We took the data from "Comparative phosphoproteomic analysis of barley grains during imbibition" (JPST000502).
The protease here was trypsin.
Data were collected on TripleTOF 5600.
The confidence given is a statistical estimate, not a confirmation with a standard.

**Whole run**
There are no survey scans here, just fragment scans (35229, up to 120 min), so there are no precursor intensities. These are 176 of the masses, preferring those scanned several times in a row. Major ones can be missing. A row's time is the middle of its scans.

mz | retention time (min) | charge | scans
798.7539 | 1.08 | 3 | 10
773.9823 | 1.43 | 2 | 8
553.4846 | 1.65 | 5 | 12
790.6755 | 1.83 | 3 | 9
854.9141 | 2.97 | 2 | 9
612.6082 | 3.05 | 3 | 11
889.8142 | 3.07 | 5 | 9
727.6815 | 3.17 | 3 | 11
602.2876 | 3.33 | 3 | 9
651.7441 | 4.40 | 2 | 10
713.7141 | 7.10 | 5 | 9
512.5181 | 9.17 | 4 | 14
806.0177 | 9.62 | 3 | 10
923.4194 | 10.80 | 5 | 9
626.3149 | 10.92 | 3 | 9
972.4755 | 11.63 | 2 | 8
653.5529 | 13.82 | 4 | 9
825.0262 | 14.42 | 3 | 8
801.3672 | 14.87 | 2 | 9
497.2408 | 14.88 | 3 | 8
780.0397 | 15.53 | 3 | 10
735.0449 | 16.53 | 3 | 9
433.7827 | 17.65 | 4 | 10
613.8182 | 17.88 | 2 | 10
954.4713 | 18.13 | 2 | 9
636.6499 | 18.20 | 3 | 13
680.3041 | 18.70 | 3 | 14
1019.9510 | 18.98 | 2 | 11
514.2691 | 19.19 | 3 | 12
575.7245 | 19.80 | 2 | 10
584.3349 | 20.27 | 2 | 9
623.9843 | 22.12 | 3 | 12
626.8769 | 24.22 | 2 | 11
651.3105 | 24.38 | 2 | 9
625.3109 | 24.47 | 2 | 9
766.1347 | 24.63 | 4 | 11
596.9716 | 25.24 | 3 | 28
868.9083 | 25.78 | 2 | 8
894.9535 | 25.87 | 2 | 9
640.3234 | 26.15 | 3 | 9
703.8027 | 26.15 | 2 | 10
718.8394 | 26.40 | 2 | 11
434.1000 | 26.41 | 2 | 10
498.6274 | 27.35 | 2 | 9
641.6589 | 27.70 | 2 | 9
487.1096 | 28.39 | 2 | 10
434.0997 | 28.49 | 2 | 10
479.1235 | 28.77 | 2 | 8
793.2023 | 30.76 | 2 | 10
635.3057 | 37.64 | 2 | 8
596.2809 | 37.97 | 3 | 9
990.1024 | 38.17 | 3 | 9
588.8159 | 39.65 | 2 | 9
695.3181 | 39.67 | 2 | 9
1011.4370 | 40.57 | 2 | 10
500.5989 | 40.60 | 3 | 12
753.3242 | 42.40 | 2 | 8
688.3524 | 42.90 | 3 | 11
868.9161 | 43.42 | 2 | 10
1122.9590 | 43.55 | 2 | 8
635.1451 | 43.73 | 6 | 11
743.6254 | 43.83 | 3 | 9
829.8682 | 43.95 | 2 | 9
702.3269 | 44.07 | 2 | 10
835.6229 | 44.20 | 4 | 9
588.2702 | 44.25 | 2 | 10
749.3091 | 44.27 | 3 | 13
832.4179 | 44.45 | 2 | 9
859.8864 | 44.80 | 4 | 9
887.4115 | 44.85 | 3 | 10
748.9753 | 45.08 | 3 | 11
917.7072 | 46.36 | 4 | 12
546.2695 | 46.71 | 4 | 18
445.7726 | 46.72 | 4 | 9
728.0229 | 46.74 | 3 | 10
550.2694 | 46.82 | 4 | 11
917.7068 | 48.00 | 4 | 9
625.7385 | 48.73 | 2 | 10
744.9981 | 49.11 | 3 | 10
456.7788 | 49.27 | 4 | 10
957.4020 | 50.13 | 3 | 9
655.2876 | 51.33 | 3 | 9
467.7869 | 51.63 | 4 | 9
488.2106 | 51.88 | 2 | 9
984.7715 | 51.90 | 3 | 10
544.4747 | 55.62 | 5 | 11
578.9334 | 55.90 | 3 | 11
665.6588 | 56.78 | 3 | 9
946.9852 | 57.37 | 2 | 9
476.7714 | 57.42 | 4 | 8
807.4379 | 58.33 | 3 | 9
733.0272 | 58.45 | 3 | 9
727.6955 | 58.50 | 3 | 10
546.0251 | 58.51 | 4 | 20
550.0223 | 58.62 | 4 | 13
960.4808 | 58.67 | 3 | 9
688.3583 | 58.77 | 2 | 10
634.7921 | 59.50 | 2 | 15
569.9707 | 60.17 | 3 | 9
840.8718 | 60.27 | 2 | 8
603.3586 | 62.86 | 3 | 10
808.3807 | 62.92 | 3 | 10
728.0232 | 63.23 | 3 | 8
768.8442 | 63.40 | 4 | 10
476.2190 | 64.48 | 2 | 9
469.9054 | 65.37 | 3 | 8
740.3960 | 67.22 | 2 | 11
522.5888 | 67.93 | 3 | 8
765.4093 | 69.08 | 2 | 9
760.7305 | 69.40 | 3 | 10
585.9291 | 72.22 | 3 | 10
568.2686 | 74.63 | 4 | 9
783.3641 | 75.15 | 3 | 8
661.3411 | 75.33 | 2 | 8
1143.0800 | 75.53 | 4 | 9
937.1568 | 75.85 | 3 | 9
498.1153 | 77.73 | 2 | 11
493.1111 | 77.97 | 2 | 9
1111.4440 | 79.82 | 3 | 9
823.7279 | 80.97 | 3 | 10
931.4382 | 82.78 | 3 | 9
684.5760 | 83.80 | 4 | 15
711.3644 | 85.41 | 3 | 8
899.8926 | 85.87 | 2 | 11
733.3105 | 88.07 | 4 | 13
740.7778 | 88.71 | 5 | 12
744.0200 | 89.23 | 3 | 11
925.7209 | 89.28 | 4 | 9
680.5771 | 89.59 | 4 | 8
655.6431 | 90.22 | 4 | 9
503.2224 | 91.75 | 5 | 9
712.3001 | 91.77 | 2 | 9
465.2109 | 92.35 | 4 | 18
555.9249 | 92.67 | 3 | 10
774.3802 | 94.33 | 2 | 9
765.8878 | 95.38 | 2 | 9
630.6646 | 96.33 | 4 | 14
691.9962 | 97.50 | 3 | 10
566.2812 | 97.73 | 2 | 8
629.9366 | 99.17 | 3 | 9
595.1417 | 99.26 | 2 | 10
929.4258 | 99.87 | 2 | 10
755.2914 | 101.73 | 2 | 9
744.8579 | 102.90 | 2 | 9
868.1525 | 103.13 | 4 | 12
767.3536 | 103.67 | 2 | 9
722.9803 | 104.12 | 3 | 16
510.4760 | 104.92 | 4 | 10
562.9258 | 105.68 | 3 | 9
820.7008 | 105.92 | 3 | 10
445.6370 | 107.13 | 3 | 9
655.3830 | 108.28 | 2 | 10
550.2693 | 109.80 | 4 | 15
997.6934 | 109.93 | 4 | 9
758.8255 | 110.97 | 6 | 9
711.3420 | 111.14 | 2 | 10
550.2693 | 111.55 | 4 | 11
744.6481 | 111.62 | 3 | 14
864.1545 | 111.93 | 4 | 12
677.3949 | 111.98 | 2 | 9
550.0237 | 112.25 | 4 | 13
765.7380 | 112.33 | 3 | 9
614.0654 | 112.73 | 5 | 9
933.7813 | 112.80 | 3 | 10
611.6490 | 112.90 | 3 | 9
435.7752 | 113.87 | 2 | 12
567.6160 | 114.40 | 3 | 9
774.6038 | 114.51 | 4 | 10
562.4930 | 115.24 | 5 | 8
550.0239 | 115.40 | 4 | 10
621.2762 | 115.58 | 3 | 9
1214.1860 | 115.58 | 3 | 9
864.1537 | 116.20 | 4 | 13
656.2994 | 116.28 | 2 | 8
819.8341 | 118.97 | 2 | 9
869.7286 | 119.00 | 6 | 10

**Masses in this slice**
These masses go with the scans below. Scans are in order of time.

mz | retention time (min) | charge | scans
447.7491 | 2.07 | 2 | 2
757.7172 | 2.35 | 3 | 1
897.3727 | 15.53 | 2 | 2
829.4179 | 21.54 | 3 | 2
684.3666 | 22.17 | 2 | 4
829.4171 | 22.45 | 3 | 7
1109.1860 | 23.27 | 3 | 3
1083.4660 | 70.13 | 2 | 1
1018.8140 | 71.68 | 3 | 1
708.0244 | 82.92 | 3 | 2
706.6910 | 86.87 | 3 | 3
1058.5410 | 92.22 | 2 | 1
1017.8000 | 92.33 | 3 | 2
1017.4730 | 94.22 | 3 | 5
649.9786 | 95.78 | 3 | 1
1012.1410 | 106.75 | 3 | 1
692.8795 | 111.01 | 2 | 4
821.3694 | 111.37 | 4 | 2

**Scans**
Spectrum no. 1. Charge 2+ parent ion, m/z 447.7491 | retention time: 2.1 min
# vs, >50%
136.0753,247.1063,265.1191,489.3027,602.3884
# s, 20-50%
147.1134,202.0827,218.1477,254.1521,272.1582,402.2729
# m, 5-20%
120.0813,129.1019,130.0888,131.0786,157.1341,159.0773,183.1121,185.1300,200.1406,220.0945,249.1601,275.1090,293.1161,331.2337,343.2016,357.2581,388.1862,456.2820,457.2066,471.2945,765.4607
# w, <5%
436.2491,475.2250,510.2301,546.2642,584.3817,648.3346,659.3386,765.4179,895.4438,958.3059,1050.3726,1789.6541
Sequences that fit:
#1 EYLSALAK (0.99)
Fragment annotation: 129.1019: y1-H2O, 130.0888: y1-NH3, 136.0753: Y immonium, 147.1134: y1, 157.1341: internal-AL-CO, 159.0773: internal-SA, 185.1300: internal-AL, 200.1406: y2-H2O, 218.1477: y2, 265.1191: a2, 293.1161: b2, 331.2337: y3, 343.2016: internal-SALA, 388.1862: b3-H2O, 402.2729: y4, 471.2945: y5-H2O, 475.2250: b4-H2O, 489.3027: y5, 546.2642: b5-H2O, 584.3817: y6-H2O, 602.3884: y6, 659.3386: b6-H2O, 765.4607: y7

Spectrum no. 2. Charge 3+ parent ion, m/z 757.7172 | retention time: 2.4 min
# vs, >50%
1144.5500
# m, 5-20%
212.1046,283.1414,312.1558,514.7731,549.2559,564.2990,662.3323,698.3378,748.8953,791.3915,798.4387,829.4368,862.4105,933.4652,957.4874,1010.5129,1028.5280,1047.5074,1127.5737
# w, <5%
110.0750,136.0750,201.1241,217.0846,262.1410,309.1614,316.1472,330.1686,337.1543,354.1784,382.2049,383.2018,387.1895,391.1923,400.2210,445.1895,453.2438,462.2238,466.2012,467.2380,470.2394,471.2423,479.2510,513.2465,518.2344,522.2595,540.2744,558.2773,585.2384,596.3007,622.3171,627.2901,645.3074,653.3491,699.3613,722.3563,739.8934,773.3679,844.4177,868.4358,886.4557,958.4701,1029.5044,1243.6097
Sequences that fit:
#1 DTLDLSALGAAVPNAAELSAEDK (0.99)
Fragment annotation: 201.1241: internal-LS, 212.1046: internal-PN, 217.0846: b2, 262.1410: y2, 283.1414: internal-PNA, 312.1558: b3-H2O, 330.1686: b3, 354.1784: internal-PNAA, 387.1895: y7-H2O++, 445.1895: b4, 462.2238: y4, 467.2380: y9++, 540.2744: b5-H2O, 549.2559: y5, 558.2773: b5, 622.3171: y12++, 627.2901: b6-H2O, 645.3074: b6, 662.3323: y6, 698.3378: b7-H2O, 773.3679: y7-H2O, 791.3915: y7, 829.4368: b8, 844.4177: y8-H2O, 862.4105: y8, 868.4358: b9-H2O, 886.4557: b9, 933.4652: y9, 957.4874: b10, 1010.5129: b11-H2O, 1028.5280: b11, 1029.5044: y10-H2O, 1047.5074: y10, 1127.5737: b12, 1144.5500: y11, 1243.6097: y12

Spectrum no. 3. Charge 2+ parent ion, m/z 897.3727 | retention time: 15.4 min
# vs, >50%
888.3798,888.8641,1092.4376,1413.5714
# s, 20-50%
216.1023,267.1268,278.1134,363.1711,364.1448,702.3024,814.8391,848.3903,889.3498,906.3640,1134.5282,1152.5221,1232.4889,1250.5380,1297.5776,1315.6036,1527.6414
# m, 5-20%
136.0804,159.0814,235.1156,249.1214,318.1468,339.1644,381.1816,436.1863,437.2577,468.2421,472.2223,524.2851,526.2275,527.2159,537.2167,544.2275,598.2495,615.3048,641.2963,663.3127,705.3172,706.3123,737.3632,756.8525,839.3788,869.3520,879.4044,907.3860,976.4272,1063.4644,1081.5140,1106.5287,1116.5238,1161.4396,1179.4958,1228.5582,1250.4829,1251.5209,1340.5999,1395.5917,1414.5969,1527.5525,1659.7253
Sequences that fit:
#1 VISHSS[+79.9663]SGAGESAYNTF (0.50)
#2 VISHSSS[+79.9663]GAGESAYNTF (0.45)
Fragment annotation, taking the likeliest candidate: 249.1214: y2-H2O, 278.1134: internal-YN, 363.1711: y3-H2O, 364.1448: y3-NH3, 381.1816: y3, 436.1863: internal-SAYN, 437.2577: b4, 524.2851: b5, 526.2275: y4-H2O, 527.2159: y4-NH3, 598.2495: y5-NH3, 702.3024: y6, 737.3632: b8-H3PO4, 814.8391: b16++, 848.3903: prec-H3PO4++, 888.3798: y8, 888.8641: prec-NH3++, 906.3640: b9, 1092.4376: b11, 1152.5221: b13-H3PO4, 1161.4396: b12-H2O, 1232.4889: b13-H2O, 1250.4829: b13, 1315.6036: b14-H3PO4, 1413.5714: b14, 1527.6414: b15

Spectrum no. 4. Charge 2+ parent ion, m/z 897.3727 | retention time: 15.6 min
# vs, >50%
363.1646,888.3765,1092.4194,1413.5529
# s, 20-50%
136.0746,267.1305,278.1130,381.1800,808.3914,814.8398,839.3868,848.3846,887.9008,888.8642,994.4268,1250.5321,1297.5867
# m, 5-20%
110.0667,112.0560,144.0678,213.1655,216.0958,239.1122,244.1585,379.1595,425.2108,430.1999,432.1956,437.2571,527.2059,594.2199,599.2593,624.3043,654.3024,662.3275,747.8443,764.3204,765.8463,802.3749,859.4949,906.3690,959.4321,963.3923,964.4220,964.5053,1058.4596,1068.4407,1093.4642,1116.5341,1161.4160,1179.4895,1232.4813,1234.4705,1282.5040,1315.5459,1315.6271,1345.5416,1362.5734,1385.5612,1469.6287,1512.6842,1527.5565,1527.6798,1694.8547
Sequences that fit:
#1 VISHS[+79.9663]SSGAGESAYNTF (0.35)
#2 VISHSS[+79.9663]SGAGESAYNTF (0.30)
#3 VISHSSS[+79.9663]GAGESAYNTF (0.30)
Fragment annotation, taking the likeliest candidate: 136.0746: Y immonium, 267.1305: y2, 278.1130: internal-YN, 363.1646: y3-H2O, 379.1595: internal-YNT, 381.1800: y3, 437.2571: b4, 527.2059: y4-NH3, 764.3204: b15++, 765.8463: b16-H3PO4++, 808.3914: b9-H3PO4, 814.8398: b16++, 848.3846: prec-H3PO4++, 888.3765: y8, 888.8642: prec-NH3++, 906.3690: b9, 963.3923: b10, 1092.4194: b11, 1179.4895: b12, 1232.4813: b13-H2O, 1413.5529: b14

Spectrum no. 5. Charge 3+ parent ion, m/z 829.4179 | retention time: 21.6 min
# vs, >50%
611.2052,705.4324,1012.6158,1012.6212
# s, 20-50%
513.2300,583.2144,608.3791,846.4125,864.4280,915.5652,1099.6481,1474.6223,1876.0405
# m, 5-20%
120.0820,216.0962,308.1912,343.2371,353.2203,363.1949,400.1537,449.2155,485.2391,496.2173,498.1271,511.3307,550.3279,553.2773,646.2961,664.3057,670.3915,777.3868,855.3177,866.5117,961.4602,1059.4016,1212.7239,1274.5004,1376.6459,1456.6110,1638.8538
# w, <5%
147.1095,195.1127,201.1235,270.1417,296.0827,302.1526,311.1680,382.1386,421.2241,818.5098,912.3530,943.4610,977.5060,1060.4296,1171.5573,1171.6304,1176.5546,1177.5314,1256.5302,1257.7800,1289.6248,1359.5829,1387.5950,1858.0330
Sequences that fit:
#1 SQS[+79.9663]DIPFGFSQLSPPLPPPAPVK (0.80)
#2 S[+79.9663]QSDIPFGFSQLSPPLPPPAPVK (0.20)
Fragment annotation, taking the likeliest candidate: 120.0820: F immonium, 195.1127: internal-PP, 201.1235: internal-LS, 216.0962: b2, 343.2371: y3, 353.2203: y7++, 400.1537: b4-H3PO4, 449.2155: internal-PFGF, 498.1271: b4, 511.3307: y5, 513.2300: b5-H3PO4, 550.3279: y11++, 583.2144: a5, 608.3791: y6, 611.2052: b5, 664.3057: internal-PFGFSQ, 705.4324: y7, 818.5098: y8, 855.3177: b7, 912.3530: b8, 915.5652: y9, 961.4602: b9-H3PO4, 1012.6212: y10, 1059.4016: b9, 1099.6481: y11, 1176.5546: b11-H3PO4, 1212.7239: y12, 1274.5004: b11, 1289.6248: b12-H3PO4, 1376.6459: b13-H3PO4, 1387.5950: b12, 1456.6110: b13-H2O, 1474.6223: b13, 1858.0330: y18-H2O, 1876.0405: y18

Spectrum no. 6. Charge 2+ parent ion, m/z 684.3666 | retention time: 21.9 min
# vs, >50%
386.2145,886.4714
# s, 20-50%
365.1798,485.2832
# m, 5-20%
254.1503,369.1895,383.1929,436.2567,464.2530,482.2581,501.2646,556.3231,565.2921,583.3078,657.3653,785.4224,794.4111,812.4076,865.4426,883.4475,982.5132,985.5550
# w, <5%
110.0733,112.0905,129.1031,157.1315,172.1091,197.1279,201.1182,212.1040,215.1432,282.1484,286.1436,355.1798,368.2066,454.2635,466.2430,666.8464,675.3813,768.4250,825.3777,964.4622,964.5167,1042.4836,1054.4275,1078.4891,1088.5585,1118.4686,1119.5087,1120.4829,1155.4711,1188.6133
Sequences that fit:
#1 [-17.0265]-QGITVTQTAVPGGR (0.99)
Fragment annotation: 197.1279: internal-VP, 212.1040: internal-PGG, 254.1503: a3, 282.1484: b3, 365.1798: b4-H2O, 369.1895: y4-NH3, 383.1929: b4, 386.2145: y4, 454.2635: a5, 464.2530: b5-H2O, 482.2581: b5, 485.2832: y5, 556.3231: y6, 565.2921: b6-H2O, 583.3078: b6, 657.3653: y7, 785.4224: y8, 794.4111: b8-H2O, 812.4076: b8, 865.4426: b9-H2O, 883.4475: b9, 886.4714: y9, 964.5167: b10-H2O, 982.5132: b10, 985.5550: y10

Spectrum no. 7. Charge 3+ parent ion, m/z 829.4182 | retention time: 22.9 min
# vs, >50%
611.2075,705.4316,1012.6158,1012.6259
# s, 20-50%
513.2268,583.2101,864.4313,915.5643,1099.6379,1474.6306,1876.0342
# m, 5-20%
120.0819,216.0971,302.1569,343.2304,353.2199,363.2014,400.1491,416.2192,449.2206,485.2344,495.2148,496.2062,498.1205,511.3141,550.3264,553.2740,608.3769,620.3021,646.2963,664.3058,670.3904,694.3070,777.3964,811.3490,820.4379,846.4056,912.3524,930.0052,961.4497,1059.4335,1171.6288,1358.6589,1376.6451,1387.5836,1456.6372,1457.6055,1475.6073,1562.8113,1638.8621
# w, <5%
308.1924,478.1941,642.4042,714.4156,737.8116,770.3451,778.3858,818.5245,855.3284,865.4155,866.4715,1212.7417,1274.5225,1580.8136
Sequences that fit:
#1 SQS[+79.9663]DIPFGFSQLSPPLPPPAPVK (0.75)
#2 S[+79.9663]QSDIPFGFSQLSPPLPPPAPVK (0.25)
Fragment annotation, taking the likeliest candidate: 120.0819: F immonium, 216.0971: b2, 343.2304: y3, 353.2199: y7++, 363.2014: internal-PPPA, 400.1491: b4-H3PO4, 449.2206: internal-PFGF, 498.1205: b4, 511.3141: y5, 513.2268: b5-H3PO4, 550.3264: y11++, 583.2101: a5, 608.3769: y6, 611.2075: b5, 664.3058: internal-PFGFSQ, 705.4316: y7, 714.4156: y14++, 818.5245: y8, 855.3284: b7, 912.3524: b8, 915.5643: y9, 930.0052: y18-NH3++, 961.4497: b9-H3PO4, 1012.6158: y10, 1059.4335: b9, 1099.6379: y11, 1212.7417: y12, 1274.5225: b11, 1376.6451: b13-H3PO4, 1387.5836: b12, 1456.6372: b13-H2O, 1457.6055: b13-NH3, 1474.6306: b13, 1876.0342: y18

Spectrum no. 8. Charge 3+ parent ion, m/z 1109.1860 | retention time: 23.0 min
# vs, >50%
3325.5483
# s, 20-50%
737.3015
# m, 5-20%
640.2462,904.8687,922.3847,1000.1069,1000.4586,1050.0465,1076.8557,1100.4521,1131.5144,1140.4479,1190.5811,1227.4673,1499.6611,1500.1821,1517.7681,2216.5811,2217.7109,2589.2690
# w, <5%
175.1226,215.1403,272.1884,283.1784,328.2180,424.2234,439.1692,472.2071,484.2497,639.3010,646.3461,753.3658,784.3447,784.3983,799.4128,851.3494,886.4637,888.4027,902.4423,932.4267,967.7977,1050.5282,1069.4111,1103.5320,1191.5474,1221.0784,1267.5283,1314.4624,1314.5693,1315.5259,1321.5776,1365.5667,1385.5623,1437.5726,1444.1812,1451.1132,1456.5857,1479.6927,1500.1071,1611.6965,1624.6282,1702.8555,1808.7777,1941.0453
Sequences that fit:
#1 TLLPATSDSPKPPPDPSPAAASSAM[+15.9949]ANPSNS[+79.9663]PR (0.98)
Fragment annotation: 215.1403: b2, 328.2180: b3, 439.1692: y3, 640.2462: y5, 737.3015: y6, 753.3658: y7-H3PO4, 799.4128: b8, 851.3494: y7, 886.4637: b9, 904.8687: y18++, 922.3847: y8, 1000.1069: y30+++, 1050.0465: b22++, 1069.4111: y9, 1140.4479: y10, 1227.4673: y11, 1321.5776: y26++, 1385.5623: y13, 1444.1812: b30++, 1451.1132: y29++, 1456.5857: y14, 1499.6611: y30++, 1517.7681: b15, 1808.7777: y18, 2589.2690: b27, 3325.5483: prec

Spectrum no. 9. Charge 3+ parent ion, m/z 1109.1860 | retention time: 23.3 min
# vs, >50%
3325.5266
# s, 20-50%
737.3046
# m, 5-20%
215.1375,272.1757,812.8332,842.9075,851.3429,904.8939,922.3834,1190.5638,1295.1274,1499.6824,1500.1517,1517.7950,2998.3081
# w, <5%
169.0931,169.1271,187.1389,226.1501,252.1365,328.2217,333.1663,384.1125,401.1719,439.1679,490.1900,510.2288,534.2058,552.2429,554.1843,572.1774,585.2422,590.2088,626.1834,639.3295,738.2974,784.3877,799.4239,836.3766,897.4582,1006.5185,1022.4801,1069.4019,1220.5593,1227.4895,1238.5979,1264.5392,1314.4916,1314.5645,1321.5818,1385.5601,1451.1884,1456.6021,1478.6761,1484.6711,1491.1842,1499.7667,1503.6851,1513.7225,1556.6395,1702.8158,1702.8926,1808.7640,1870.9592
Same precursor as scan 8 and at about the same time. Recurring here: that scan's y8, y9, y11, y13, y14, y18, y26++ and y30++.
Sequences that fit:
#1 TLLPATSDSPKPPPDPSPAAASSAM[+15.9949]ANPSNS[+79.9663]PR (0.98)
Fragment annotation: 215.1375: b2, 272.1757: y2, 328.2217: b3, 439.1679: y3, 639.3295: y6-H3PO4, 737.3046: y6, 799.4239: b8, 812.8332: y16++, 851.3429: y7, 904.8939: y18++, 922.3834: y8, 1006.5185: b21++, 1069.4019: y9, 1220.5593: y24++, 1227.4895: y11, 1295.1274: b27++, 1314.4916: y12, 1321.5818: y26++, 1385.5601: y13, 1456.6021: y14, 1478.6761: b31-H3PO4++, 1499.6824: y30++, 1499.7667: b15-H2O, 1517.7950: b15, 1808.7640: y18, 2998.3081: y30

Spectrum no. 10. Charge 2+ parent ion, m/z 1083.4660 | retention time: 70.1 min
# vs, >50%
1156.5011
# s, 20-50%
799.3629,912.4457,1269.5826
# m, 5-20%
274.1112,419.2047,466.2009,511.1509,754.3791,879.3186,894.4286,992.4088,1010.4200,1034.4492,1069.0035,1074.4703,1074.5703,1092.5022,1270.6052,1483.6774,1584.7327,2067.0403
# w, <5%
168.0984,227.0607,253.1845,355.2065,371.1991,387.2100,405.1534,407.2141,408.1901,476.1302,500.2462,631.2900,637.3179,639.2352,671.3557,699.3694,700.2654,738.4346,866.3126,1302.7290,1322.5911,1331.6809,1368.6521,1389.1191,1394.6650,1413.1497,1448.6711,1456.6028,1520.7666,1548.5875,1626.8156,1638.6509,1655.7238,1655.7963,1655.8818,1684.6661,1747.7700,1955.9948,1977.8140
Sequences that fit:
#1 S[+79.9663]ANGTATDVLPSYDFQPM[+15.9949]R (0.75)
#2 SANGT[+79.9663]ATDVLPSYDFQPM[+15.9949]R (0.15)
Fragment annotation, taking the likeliest candidate: 355.2065: y3-CH4SO, 419.2047: y3, 511.1509: b5, 879.3186: b9-H2O, 992.4088: b10-H2O, 1010.4200: b10, 1092.5022: y9-CH4SO, 1156.5011: y9, 1269.5826: y10, 1368.6521: y11, 1483.6774: y12, 1584.7327: y13

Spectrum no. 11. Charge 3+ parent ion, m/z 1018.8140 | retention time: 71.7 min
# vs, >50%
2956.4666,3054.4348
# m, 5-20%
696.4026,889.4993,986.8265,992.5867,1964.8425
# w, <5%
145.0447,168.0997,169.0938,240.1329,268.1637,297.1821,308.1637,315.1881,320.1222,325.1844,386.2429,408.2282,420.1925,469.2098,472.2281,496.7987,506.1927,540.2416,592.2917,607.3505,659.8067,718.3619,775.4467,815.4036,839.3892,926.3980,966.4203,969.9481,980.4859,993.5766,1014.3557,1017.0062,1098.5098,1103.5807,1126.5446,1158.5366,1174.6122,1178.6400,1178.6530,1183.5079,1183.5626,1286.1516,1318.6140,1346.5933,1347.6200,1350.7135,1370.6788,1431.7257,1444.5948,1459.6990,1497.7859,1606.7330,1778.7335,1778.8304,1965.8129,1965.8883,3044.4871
Sequences that fit:
#1 [+42.0106]-S[+79.9663]RGGSAGGGQSSLGYLFGDGEPAKPAAAPAAK (0.65)
#2 [+42.0106]-SRGGS[+79.9663]AGGGQSSLGYLFGDGEPAKPAAAPAAK (0.20)
Fragment annotation, taking the likeliest candidate: 386.2429: y4, 420.1925: b10-H3PO4++, 469.2098: b5-H3PO4, 496.7987: y11++, 696.4026: y8, 839.3892: b10-H3PO4, 926.3980: b11-H3PO4, 992.5867: y11, 1126.5446: b13-H3PO4, 1178.6530: y13, 1183.5626: b14-H3PO4, 1346.5933: b15-H3PO4, 1350.7135: y15, 1444.5948: b15, 1459.6990: b16-H3PO4, 1497.7859: y16, 1606.7330: b17-H3PO4, 1778.8304: b19-H3PO4, 1964.8425: b21-H3PO4, 3054.4348: prec

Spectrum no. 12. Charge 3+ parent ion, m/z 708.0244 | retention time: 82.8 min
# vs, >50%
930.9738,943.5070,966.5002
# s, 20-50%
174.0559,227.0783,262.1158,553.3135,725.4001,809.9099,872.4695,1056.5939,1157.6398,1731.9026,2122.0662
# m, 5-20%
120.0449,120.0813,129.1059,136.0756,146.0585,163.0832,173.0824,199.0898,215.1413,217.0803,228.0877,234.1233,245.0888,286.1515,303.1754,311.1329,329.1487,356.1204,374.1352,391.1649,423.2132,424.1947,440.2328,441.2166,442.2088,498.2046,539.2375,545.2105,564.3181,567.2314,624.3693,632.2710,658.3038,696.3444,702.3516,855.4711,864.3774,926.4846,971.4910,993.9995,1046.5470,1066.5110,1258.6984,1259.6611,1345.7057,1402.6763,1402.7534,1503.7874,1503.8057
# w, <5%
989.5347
Sequences that fit:
#1 W[+3.9949]AELDTGSTTIAFTALHQR (0.90)
Fragment annotation: 120.0813: F immonium, 217.0803: internal-DT, 234.1233: a2, 262.1158: b2, 286.1515: y2-NH3, 303.1754: y2, 391.1649: b3, 423.2132: y3-NH3, 440.2328: y3, 553.3135: y4, 624.3693: y5, 702.3516: prec-NH3+++, 725.4001: y6, 809.9099: y15++, 864.3774: b8, 872.4695: y7, 926.4846: y8-NH3, 930.9738: y17++, 943.5070: y8, 966.5002: y18++, 1056.5939: y9, 1157.6398: y10, 1258.6984: y11, 1345.7057: y12, 1402.7534: y13, 1503.7874: y14, 1731.9026: y16

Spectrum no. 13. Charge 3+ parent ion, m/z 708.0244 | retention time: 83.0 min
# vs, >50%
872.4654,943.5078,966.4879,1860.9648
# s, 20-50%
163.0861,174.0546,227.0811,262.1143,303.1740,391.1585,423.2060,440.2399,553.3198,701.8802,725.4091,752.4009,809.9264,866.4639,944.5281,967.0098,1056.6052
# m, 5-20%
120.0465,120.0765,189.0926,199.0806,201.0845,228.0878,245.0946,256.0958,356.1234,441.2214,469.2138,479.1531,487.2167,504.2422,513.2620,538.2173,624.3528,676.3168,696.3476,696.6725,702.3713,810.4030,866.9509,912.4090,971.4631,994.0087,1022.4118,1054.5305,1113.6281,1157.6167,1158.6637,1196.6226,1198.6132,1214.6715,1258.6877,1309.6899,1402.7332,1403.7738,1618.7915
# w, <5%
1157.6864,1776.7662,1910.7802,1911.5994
Same precursor as scan 12 and at about the same time. Recurring here: scan 12's y6, y7, y8, y9, y11, y13, y15++ and y18++.
Sequences that fit:
#1 W[+3.9949]AELDTGSTTIAFTALHQR (0.90)
Fragment annotation: 163.0861: a1, 201.0845: internal-AE, 262.1143: b2, 303.1740: y2, 391.1585: b3, 423.2060: y3-NH3, 440.2399: y3, 504.2422: b4, 553.3198: y4, 624.3528: y5, 701.8802: y13++, 725.4091: y6, 752.4009: y14++, 809.9264: y15++, 866.4639: y16++, 872.4654: y7, 943.5078: y8, 966.4879: y18++, 1056.6052: y9, 1258.6877: y11, 1402.7332: y13, 1618.7915: y15, 1860.9648: y17

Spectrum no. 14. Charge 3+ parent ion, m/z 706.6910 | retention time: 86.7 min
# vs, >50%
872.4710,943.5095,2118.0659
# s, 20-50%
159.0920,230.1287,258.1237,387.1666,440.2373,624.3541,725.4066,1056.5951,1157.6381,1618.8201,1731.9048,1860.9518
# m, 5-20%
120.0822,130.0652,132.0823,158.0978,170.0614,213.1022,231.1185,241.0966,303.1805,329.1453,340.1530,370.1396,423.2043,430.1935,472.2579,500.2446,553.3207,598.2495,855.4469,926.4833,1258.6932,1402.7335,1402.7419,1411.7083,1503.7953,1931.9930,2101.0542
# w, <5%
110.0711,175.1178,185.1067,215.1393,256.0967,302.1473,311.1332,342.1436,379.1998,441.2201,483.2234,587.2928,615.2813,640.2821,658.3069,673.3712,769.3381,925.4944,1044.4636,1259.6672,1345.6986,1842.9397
Against scan 12, the neutral mass is about 4.00 Da lighter. Shared peaks include scan 12's y7, y8, y9, y10, y11, y13, y14 and y16. Moved by the same mass: scan 12's b2 to 258.1237, b3 to 387.1666.
Sequences that fit:
#1 WAELDTGSTTIAFTALHQR (0.99)
Fragment annotation: 110.0711: H immonium, 120.0822: F immonium, 159.0920: W immonium, 175.1178: y1, 215.1393: internal-TI, 230.1287: a2, 258.1237: b2, 303.1805: y2, 387.1666: b3, 423.2043: y3-NH3, 440.2373: y3, 472.2579: y8++, 500.2446: b4, 553.3207: y4, 615.2813: b5, 624.3541: y5, 673.3712: y12++, 725.4066: y6, 855.4469: y7-NH3, 872.4710: y7, 925.4944: y8-H2O, 926.4833: y8-NH3, 943.5095: y8, 1044.4636: b10-H2O, 1056.5951: y9, 1157.6381: y10, 1258.6932: y11, 1402.7419: y13, 1503.7953: y14, 1618.8201: y15, 1731.9048: y16, 1842.9397: y17-H2O, 1860.9518: y17, 1931.9930: y18, 2118.0659: prec

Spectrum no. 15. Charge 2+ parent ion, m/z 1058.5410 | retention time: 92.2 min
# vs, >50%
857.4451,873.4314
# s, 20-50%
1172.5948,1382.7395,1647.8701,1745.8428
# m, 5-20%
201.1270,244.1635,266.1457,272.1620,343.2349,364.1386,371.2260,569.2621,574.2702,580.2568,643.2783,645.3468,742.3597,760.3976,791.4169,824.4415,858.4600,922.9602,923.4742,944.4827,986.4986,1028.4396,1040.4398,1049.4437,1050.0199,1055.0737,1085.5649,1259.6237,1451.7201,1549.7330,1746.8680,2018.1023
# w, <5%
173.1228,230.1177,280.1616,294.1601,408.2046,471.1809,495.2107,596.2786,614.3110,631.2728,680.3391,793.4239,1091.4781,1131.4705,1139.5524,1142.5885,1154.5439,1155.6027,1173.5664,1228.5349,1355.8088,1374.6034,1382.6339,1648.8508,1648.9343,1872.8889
Sequences that fit:
#1 TVAVPVS[+79.9663]PISVEPPNFGTPK (0.99)
Fragment annotation: 201.1270: b2, 244.1635: y2, 272.1620: b3, 343.2349: a4, 371.2260: b4, 645.3468: y6-H2O, 760.3976: y7, 824.4415: y16-H3PO4++, 857.4451: y8, 873.4314: y16++, 922.9602: y17++, 944.4827: b9, 986.4986: y9, 1050.0199: prec-NH3++, 1085.5649: y10, 1172.5948: y11, 1259.6237: b12, 1382.7395: y13, 1549.7330: y14, 1647.8701: y16-H3PO4, 1745.8428: y16, 1872.8889: b18

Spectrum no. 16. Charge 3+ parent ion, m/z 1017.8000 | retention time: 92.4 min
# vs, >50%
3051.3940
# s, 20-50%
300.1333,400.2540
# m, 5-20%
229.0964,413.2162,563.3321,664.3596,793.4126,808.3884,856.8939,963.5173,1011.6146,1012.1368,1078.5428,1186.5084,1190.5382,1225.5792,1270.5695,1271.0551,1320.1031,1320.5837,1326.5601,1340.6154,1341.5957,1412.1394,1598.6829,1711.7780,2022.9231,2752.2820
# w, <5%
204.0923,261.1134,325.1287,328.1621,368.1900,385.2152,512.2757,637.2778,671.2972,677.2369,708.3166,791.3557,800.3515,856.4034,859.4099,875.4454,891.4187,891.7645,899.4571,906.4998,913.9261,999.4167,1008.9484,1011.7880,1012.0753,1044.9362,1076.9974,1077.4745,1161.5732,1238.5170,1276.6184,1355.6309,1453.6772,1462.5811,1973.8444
Sequences that fit:
#1 NNAIVC[+57.0215]NIGHFDNEIDM[+15.9949]N[+0.9840]GLETYPGVK (0.99)
Fragment annotation: 229.0964: b2, 300.1333: b3, 400.2540: y4, 413.2162: b4, 512.2757: b5, 664.3596: y6, 791.3557: b14-NH3++, 793.4126: y7, 856.4034: b15++, 899.4571: b8, 906.4998: y8, 913.9261: b16++, 963.5173: y9, 1011.7880: prec-H2O+++, 1012.1368: prec-NH3+++, 1044.9362: b18++, 1076.9974: y19++, 1078.5428: y10, 1190.5382: y21++, 1225.5792: y11, 1270.5695: y22++, 1276.6184: y12-CH4SO, 1320.1031: y23++, 1326.5601: b23++, 1340.6154: y12, 1355.6309: b12, 1412.1394: y25++, 1453.6772: y13, 1598.6829: b14, 1711.7780: b15, 1973.8444: b17, 2752.2820: y24, 3051.3940: prec

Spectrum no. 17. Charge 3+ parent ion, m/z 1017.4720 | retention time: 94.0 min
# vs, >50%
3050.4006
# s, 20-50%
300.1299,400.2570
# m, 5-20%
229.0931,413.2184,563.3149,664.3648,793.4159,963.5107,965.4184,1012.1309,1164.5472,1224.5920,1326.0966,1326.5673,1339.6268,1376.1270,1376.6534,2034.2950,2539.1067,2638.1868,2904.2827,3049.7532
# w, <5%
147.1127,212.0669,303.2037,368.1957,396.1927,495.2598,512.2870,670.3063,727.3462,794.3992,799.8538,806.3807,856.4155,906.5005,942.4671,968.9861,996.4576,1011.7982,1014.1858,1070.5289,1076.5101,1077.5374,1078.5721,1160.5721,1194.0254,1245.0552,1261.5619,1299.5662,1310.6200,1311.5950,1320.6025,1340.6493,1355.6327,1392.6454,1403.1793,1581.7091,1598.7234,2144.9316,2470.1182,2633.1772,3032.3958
Against scan 16, the neutral mass is about 0.98 Da lighter. Shared peaks include scan 16's b4, b5, b12, y4, y6, y7, y8 and y9. Shifted by that mass, divided by the ion's charge: that scan's b23++ to 1326.0966, y10 to 1077.5374, y11 to 1224.5920, y12 to 1339.6268.
Sequences that fit:
#1 NNAIVC[+57.0215]NIGHFDNEIDM[+15.9949]NGLETYPGVK (0.99)
Fragment annotation: 147.1127: y1, 212.0669: b2-NH3, 229.0931: b2, 300.1299: b3, 303.2037: y3, 396.1927: b4-NH3, 400.2570: y4, 413.2184: b4, 495.2598: b5-NH3, 512.2870: b5, 563.3149: y5, 664.3648: y6, 670.3063: y12++, 793.4159: y7, 799.8538: b14++, 906.5005: y8, 963.5107: y9, 1011.7982: prec-NH3+++, 1012.1309: prec-NH3+++ isotope, 1076.5101: b10-NH3, 1077.5374: y10, 1194.0254: b21++, 1224.5920: y11, 1261.5619: y22-NH3++, 1310.6200: y23-H2O++, 1326.0966: b23++, 1339.6268: y12, 1355.6327: b12, 1376.1270: y24++, 1598.7234: b14, 2144.9316: b19, 2470.1182: b22-H2O, 2539.1067: y22, 2633.1772: b23-H2O, 2638.1868: y23, 2904.2827: b26, 3050.4006: prec

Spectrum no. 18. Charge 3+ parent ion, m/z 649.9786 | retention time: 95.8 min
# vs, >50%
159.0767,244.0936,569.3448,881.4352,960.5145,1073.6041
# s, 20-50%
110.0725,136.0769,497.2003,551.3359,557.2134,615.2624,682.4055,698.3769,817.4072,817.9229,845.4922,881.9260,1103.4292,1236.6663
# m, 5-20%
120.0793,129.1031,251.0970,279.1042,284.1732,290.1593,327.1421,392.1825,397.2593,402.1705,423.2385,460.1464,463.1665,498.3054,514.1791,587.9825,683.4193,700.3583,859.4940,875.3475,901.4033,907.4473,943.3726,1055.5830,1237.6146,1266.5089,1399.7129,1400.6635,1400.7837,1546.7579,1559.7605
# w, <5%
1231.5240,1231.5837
Sequences that fit:
#1 DAGASM[+15.9949]YYIDYIATLHK (0.99)
Fragment annotation: 110.0725: H immonium, 129.1031: y1-H2O, 136.0769: Y immonium, 159.0767: a2, 244.0936: b3, 284.1732: y2, 392.1825: internal-YID, 397.2593: y3, 423.2385: internal-ATLH, 498.3054: y4, 551.3359: y5-H2O, 569.3448: y5, 700.3583: y11++, 817.4072: y13++, 845.4922: y7, 881.4352: y15++, 901.4033: b16++, 960.5145: y8, 1055.5830: y9-H2O, 1073.6041: y9, 1103.4292: b10, 1236.6663: y10, 1266.5089: b11, 1399.7129: y11, 1546.7579: y12

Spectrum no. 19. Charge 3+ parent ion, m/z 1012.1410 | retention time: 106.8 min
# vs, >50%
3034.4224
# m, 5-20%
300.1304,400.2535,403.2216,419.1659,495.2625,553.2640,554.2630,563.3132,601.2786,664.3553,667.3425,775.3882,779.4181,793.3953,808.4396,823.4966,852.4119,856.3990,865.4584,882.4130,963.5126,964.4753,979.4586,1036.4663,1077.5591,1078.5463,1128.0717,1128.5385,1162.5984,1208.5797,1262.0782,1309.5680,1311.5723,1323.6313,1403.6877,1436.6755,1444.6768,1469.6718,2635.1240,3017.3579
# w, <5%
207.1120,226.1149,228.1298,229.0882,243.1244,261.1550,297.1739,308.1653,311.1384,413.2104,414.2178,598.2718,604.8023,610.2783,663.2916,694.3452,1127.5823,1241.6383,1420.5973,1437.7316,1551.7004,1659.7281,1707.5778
Relative to scan 17, the neutral mass is about 15.99 Da lighter. The peaks in common include scan 17's b3, b4, y4, y5, y6, y9 and y10. Moved by the same mass: scan 17's y11 to 1208.5797, y12 to 1323.6313.
Sequences that fit:
#1 NNAIVC[+57.0215]NIGHFDNEIDMNGLETYPGVK (0.99)
Fragment annotation: 300.1304: b3, 400.2535: y4, 413.2104: b4, 495.2625: b5-NH3, 563.3132: y5, 604.8023: y11++, 664.3553: y6, 775.3882: y7-H2O, 793.3953: y7, 856.3990: b15++, 882.4130: b8-NH3, 963.5126: y9, 1036.4663: b18++, 1077.5591: y10, 1208.5797: y11, 1262.0782: y22++, 1309.5680: b23-NH3++, 1323.6313: y12, 1403.6877: y25++, 1444.6768: b26++, 1469.6718: b13, 2635.1240: b23, 3034.4224: prec

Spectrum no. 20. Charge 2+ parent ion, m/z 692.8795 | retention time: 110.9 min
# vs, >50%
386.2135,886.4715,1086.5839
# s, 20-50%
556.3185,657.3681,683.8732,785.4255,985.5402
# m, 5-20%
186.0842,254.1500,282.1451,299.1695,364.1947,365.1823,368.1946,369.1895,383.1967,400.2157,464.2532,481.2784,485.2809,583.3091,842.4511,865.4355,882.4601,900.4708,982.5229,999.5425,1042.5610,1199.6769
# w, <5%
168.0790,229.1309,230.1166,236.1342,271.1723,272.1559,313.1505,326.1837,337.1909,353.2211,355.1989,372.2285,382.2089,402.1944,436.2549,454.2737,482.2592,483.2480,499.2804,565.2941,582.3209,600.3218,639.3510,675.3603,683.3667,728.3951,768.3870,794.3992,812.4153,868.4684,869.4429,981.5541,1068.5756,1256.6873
Relative to scan 6, the neutral mass is about 17.03 Da heavier. Shared peaks include that scan's y4, y5, y6, y7, y8, y9 and y10. Shifted by that mass: that scan's b3 to 299.1695, b4 to 400.2157, b5 to 499.2804, b9 to 900.4708, b10 to 999.5425.
Sequences that fit:
#1 QGITVTQTAVPGGR (0.99)
Fragment annotation: 168.0790: b2-H2O, 186.0842: b2, 254.1500: internal-VPG, 271.1723: a3, 282.1451: b3-NH3, 299.1695: b3, 369.1895: y4-NH3, 382.2089: b4-H2O, 383.1967: b4-NH3, 386.2135: y4, 400.2157: b4, 402.1944: internal-TQTA, 481.2784: b5-H2O, 482.2592: b5-NH3, 485.2809: y5, 499.2804: b5, 556.3185: y6, 582.3209: b6-H2O, 583.3091: b6-NH3, 639.3510: y7-H2O, 657.3681: y7, 683.8732: prec-H2O++, 728.3951: b7, 768.3870: y8-NH3, 785.4255: y8, 812.4153: b8-NH3, 868.4684: y9-H2O, 869.4429: y9-NH3, 882.4601: b9-H2O, 886.4715: y9, 900.4708: b9, 982.5229: b10-NH3, 985.5402: y10, 999.5425: b10, 1068.5756: y11-H2O, 1086.5839: y11, 1199.6769: y12, 1256.6873: y13

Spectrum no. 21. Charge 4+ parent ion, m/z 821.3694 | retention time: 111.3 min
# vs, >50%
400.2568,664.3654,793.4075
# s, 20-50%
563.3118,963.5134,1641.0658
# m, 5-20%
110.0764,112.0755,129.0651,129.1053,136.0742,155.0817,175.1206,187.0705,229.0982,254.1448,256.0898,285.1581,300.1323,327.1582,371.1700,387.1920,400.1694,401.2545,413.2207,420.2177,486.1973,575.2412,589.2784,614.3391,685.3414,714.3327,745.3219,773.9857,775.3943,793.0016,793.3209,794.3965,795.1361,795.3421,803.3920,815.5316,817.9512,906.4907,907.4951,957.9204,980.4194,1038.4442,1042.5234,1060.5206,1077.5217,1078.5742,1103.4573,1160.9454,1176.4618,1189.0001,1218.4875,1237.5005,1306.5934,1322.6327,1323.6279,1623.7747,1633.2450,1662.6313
Sequences that fit:
#1 NNAIVC[+305.0682]NIGHFDNEIDMNGLETYPGVK (0.35)
#2 another sequence or form (0.65)
Fragment annotation: 136.0742: Y immonium, 155.0817: internal-PG, 285.1581: internal-NIG, 300.1323: b3, 400.2568: y4, 413.2207: b4, 563.3118: y5, 664.3654: y6, 775.3943: y7-H2O, 793.3209: b12-H2O++, 793.4075: y7, 906.4907: y8, 963.5134: y9, 980.4194: b15++, 1060.5206: y10-NH3, 1103.4573: b17++, 1189.0001: b19++, 1306.5934: y12-NH3, 1323.6279: y12

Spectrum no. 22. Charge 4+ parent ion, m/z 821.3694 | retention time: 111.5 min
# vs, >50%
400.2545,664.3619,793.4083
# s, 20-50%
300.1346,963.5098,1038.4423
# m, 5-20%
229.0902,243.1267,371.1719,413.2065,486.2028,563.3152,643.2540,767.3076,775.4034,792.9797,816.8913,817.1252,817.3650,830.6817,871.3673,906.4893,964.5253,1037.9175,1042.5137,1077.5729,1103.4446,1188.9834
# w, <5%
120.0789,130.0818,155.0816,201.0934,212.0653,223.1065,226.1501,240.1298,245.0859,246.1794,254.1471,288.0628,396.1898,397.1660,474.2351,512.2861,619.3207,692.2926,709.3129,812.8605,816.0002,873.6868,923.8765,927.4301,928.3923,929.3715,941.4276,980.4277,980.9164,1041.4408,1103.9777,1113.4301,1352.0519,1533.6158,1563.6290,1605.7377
Compared with scan 19, the neutral mass is about 248.05 Da heavier. The peaks in common include scan 19's b3, b4, y4, y5, y6, y7, y9 and y10. Shifted by that mass, divided by the ion's charge: that scan's b15++ to 980.4277.
Sequences that fit:
#1 NNAIVC[+305.0682]NIGHFDNEIDMNGLETYPGVK (0.80)
#2 another sequence or form (0.20)
Fragment annotation: 120.0789: F immonium, 155.0816: internal-PG, 212.0653: b2-NH3, 229.0902: b2, 246.1794: y2, 254.1471: internal-PGV, 300.1346: b3, 396.1898: b4-NH3, 400.2545: y4, 413.2065: b4, 512.2861: b5, 563.3152: y5, 664.3619: y6, 775.4034: y7-H2O, 793.4083: y7, 817.1252: prec-NH3++++, 906.4893: y8, 923.8765: b14++, 963.5098: y9, 980.4277: b15++, 1037.9175: b16++, 1077.5729: y10, 1103.4446: b17++, 1188.9834: b19++, 1352.0519: b22-NH3++

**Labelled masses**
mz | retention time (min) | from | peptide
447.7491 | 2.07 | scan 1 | EYLSALAK
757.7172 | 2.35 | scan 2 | DTLDLSALGAAVPNAAELSAEDK
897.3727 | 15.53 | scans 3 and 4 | VISHSS[+79.9663]SGAGESAYNTF (site uncertain)
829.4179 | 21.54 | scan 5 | SQS[+79.9663]DIPFGFSQLSPPLPPPAPVK (site uncertain)
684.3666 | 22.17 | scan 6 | [-17.0265]-QGITVTQTAVPGGR
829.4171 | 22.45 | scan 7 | SQS[+79.9663]DIPFGFSQLSPPLPPPAPVK (site uncertain)
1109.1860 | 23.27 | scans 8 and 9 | TLLPATSDSPKPPPDPSPAAASSAM[+15.9949]ANPSNS[+79.9663]PR
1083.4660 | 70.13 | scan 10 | S[+79.9663]ANGTATDVLPSYDFQPM[+15.9949]R (site uncertain)
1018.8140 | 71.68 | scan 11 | [+42.0106]-S[+79.9663]RGGSAGGGQSSLGYLFGDGEPAKPAAAPAAK (site uncertain)
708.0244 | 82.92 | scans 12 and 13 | W[+3.9949]AELDTGSTTIAFTALHQR
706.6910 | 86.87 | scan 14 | WAELDTGSTTIAFTALHQR
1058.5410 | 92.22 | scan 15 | TVAVPVS[+79.9663]PISVEPPNFGTPK
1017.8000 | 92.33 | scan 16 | NNAIVC[+57.0215]NIGHFDNEIDM[+15.9949]N[+0.9840]GLETYPGVK
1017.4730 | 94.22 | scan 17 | NNAIVC[+57.0215]NIGHFDNEIDM[+15.9949]NGLETYPGVK
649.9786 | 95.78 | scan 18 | DAGASM[+15.9949]YYIDYIATLHK
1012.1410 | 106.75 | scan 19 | NNAIVC[+57.0215]NIGHFDNEIDMNGLETYPGVK
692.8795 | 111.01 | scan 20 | QGITVTQTAVPGGR
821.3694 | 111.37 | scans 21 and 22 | NNAIVC[+305.0682]NIGHFDNEIDMNGLETYPGVK (uncertain)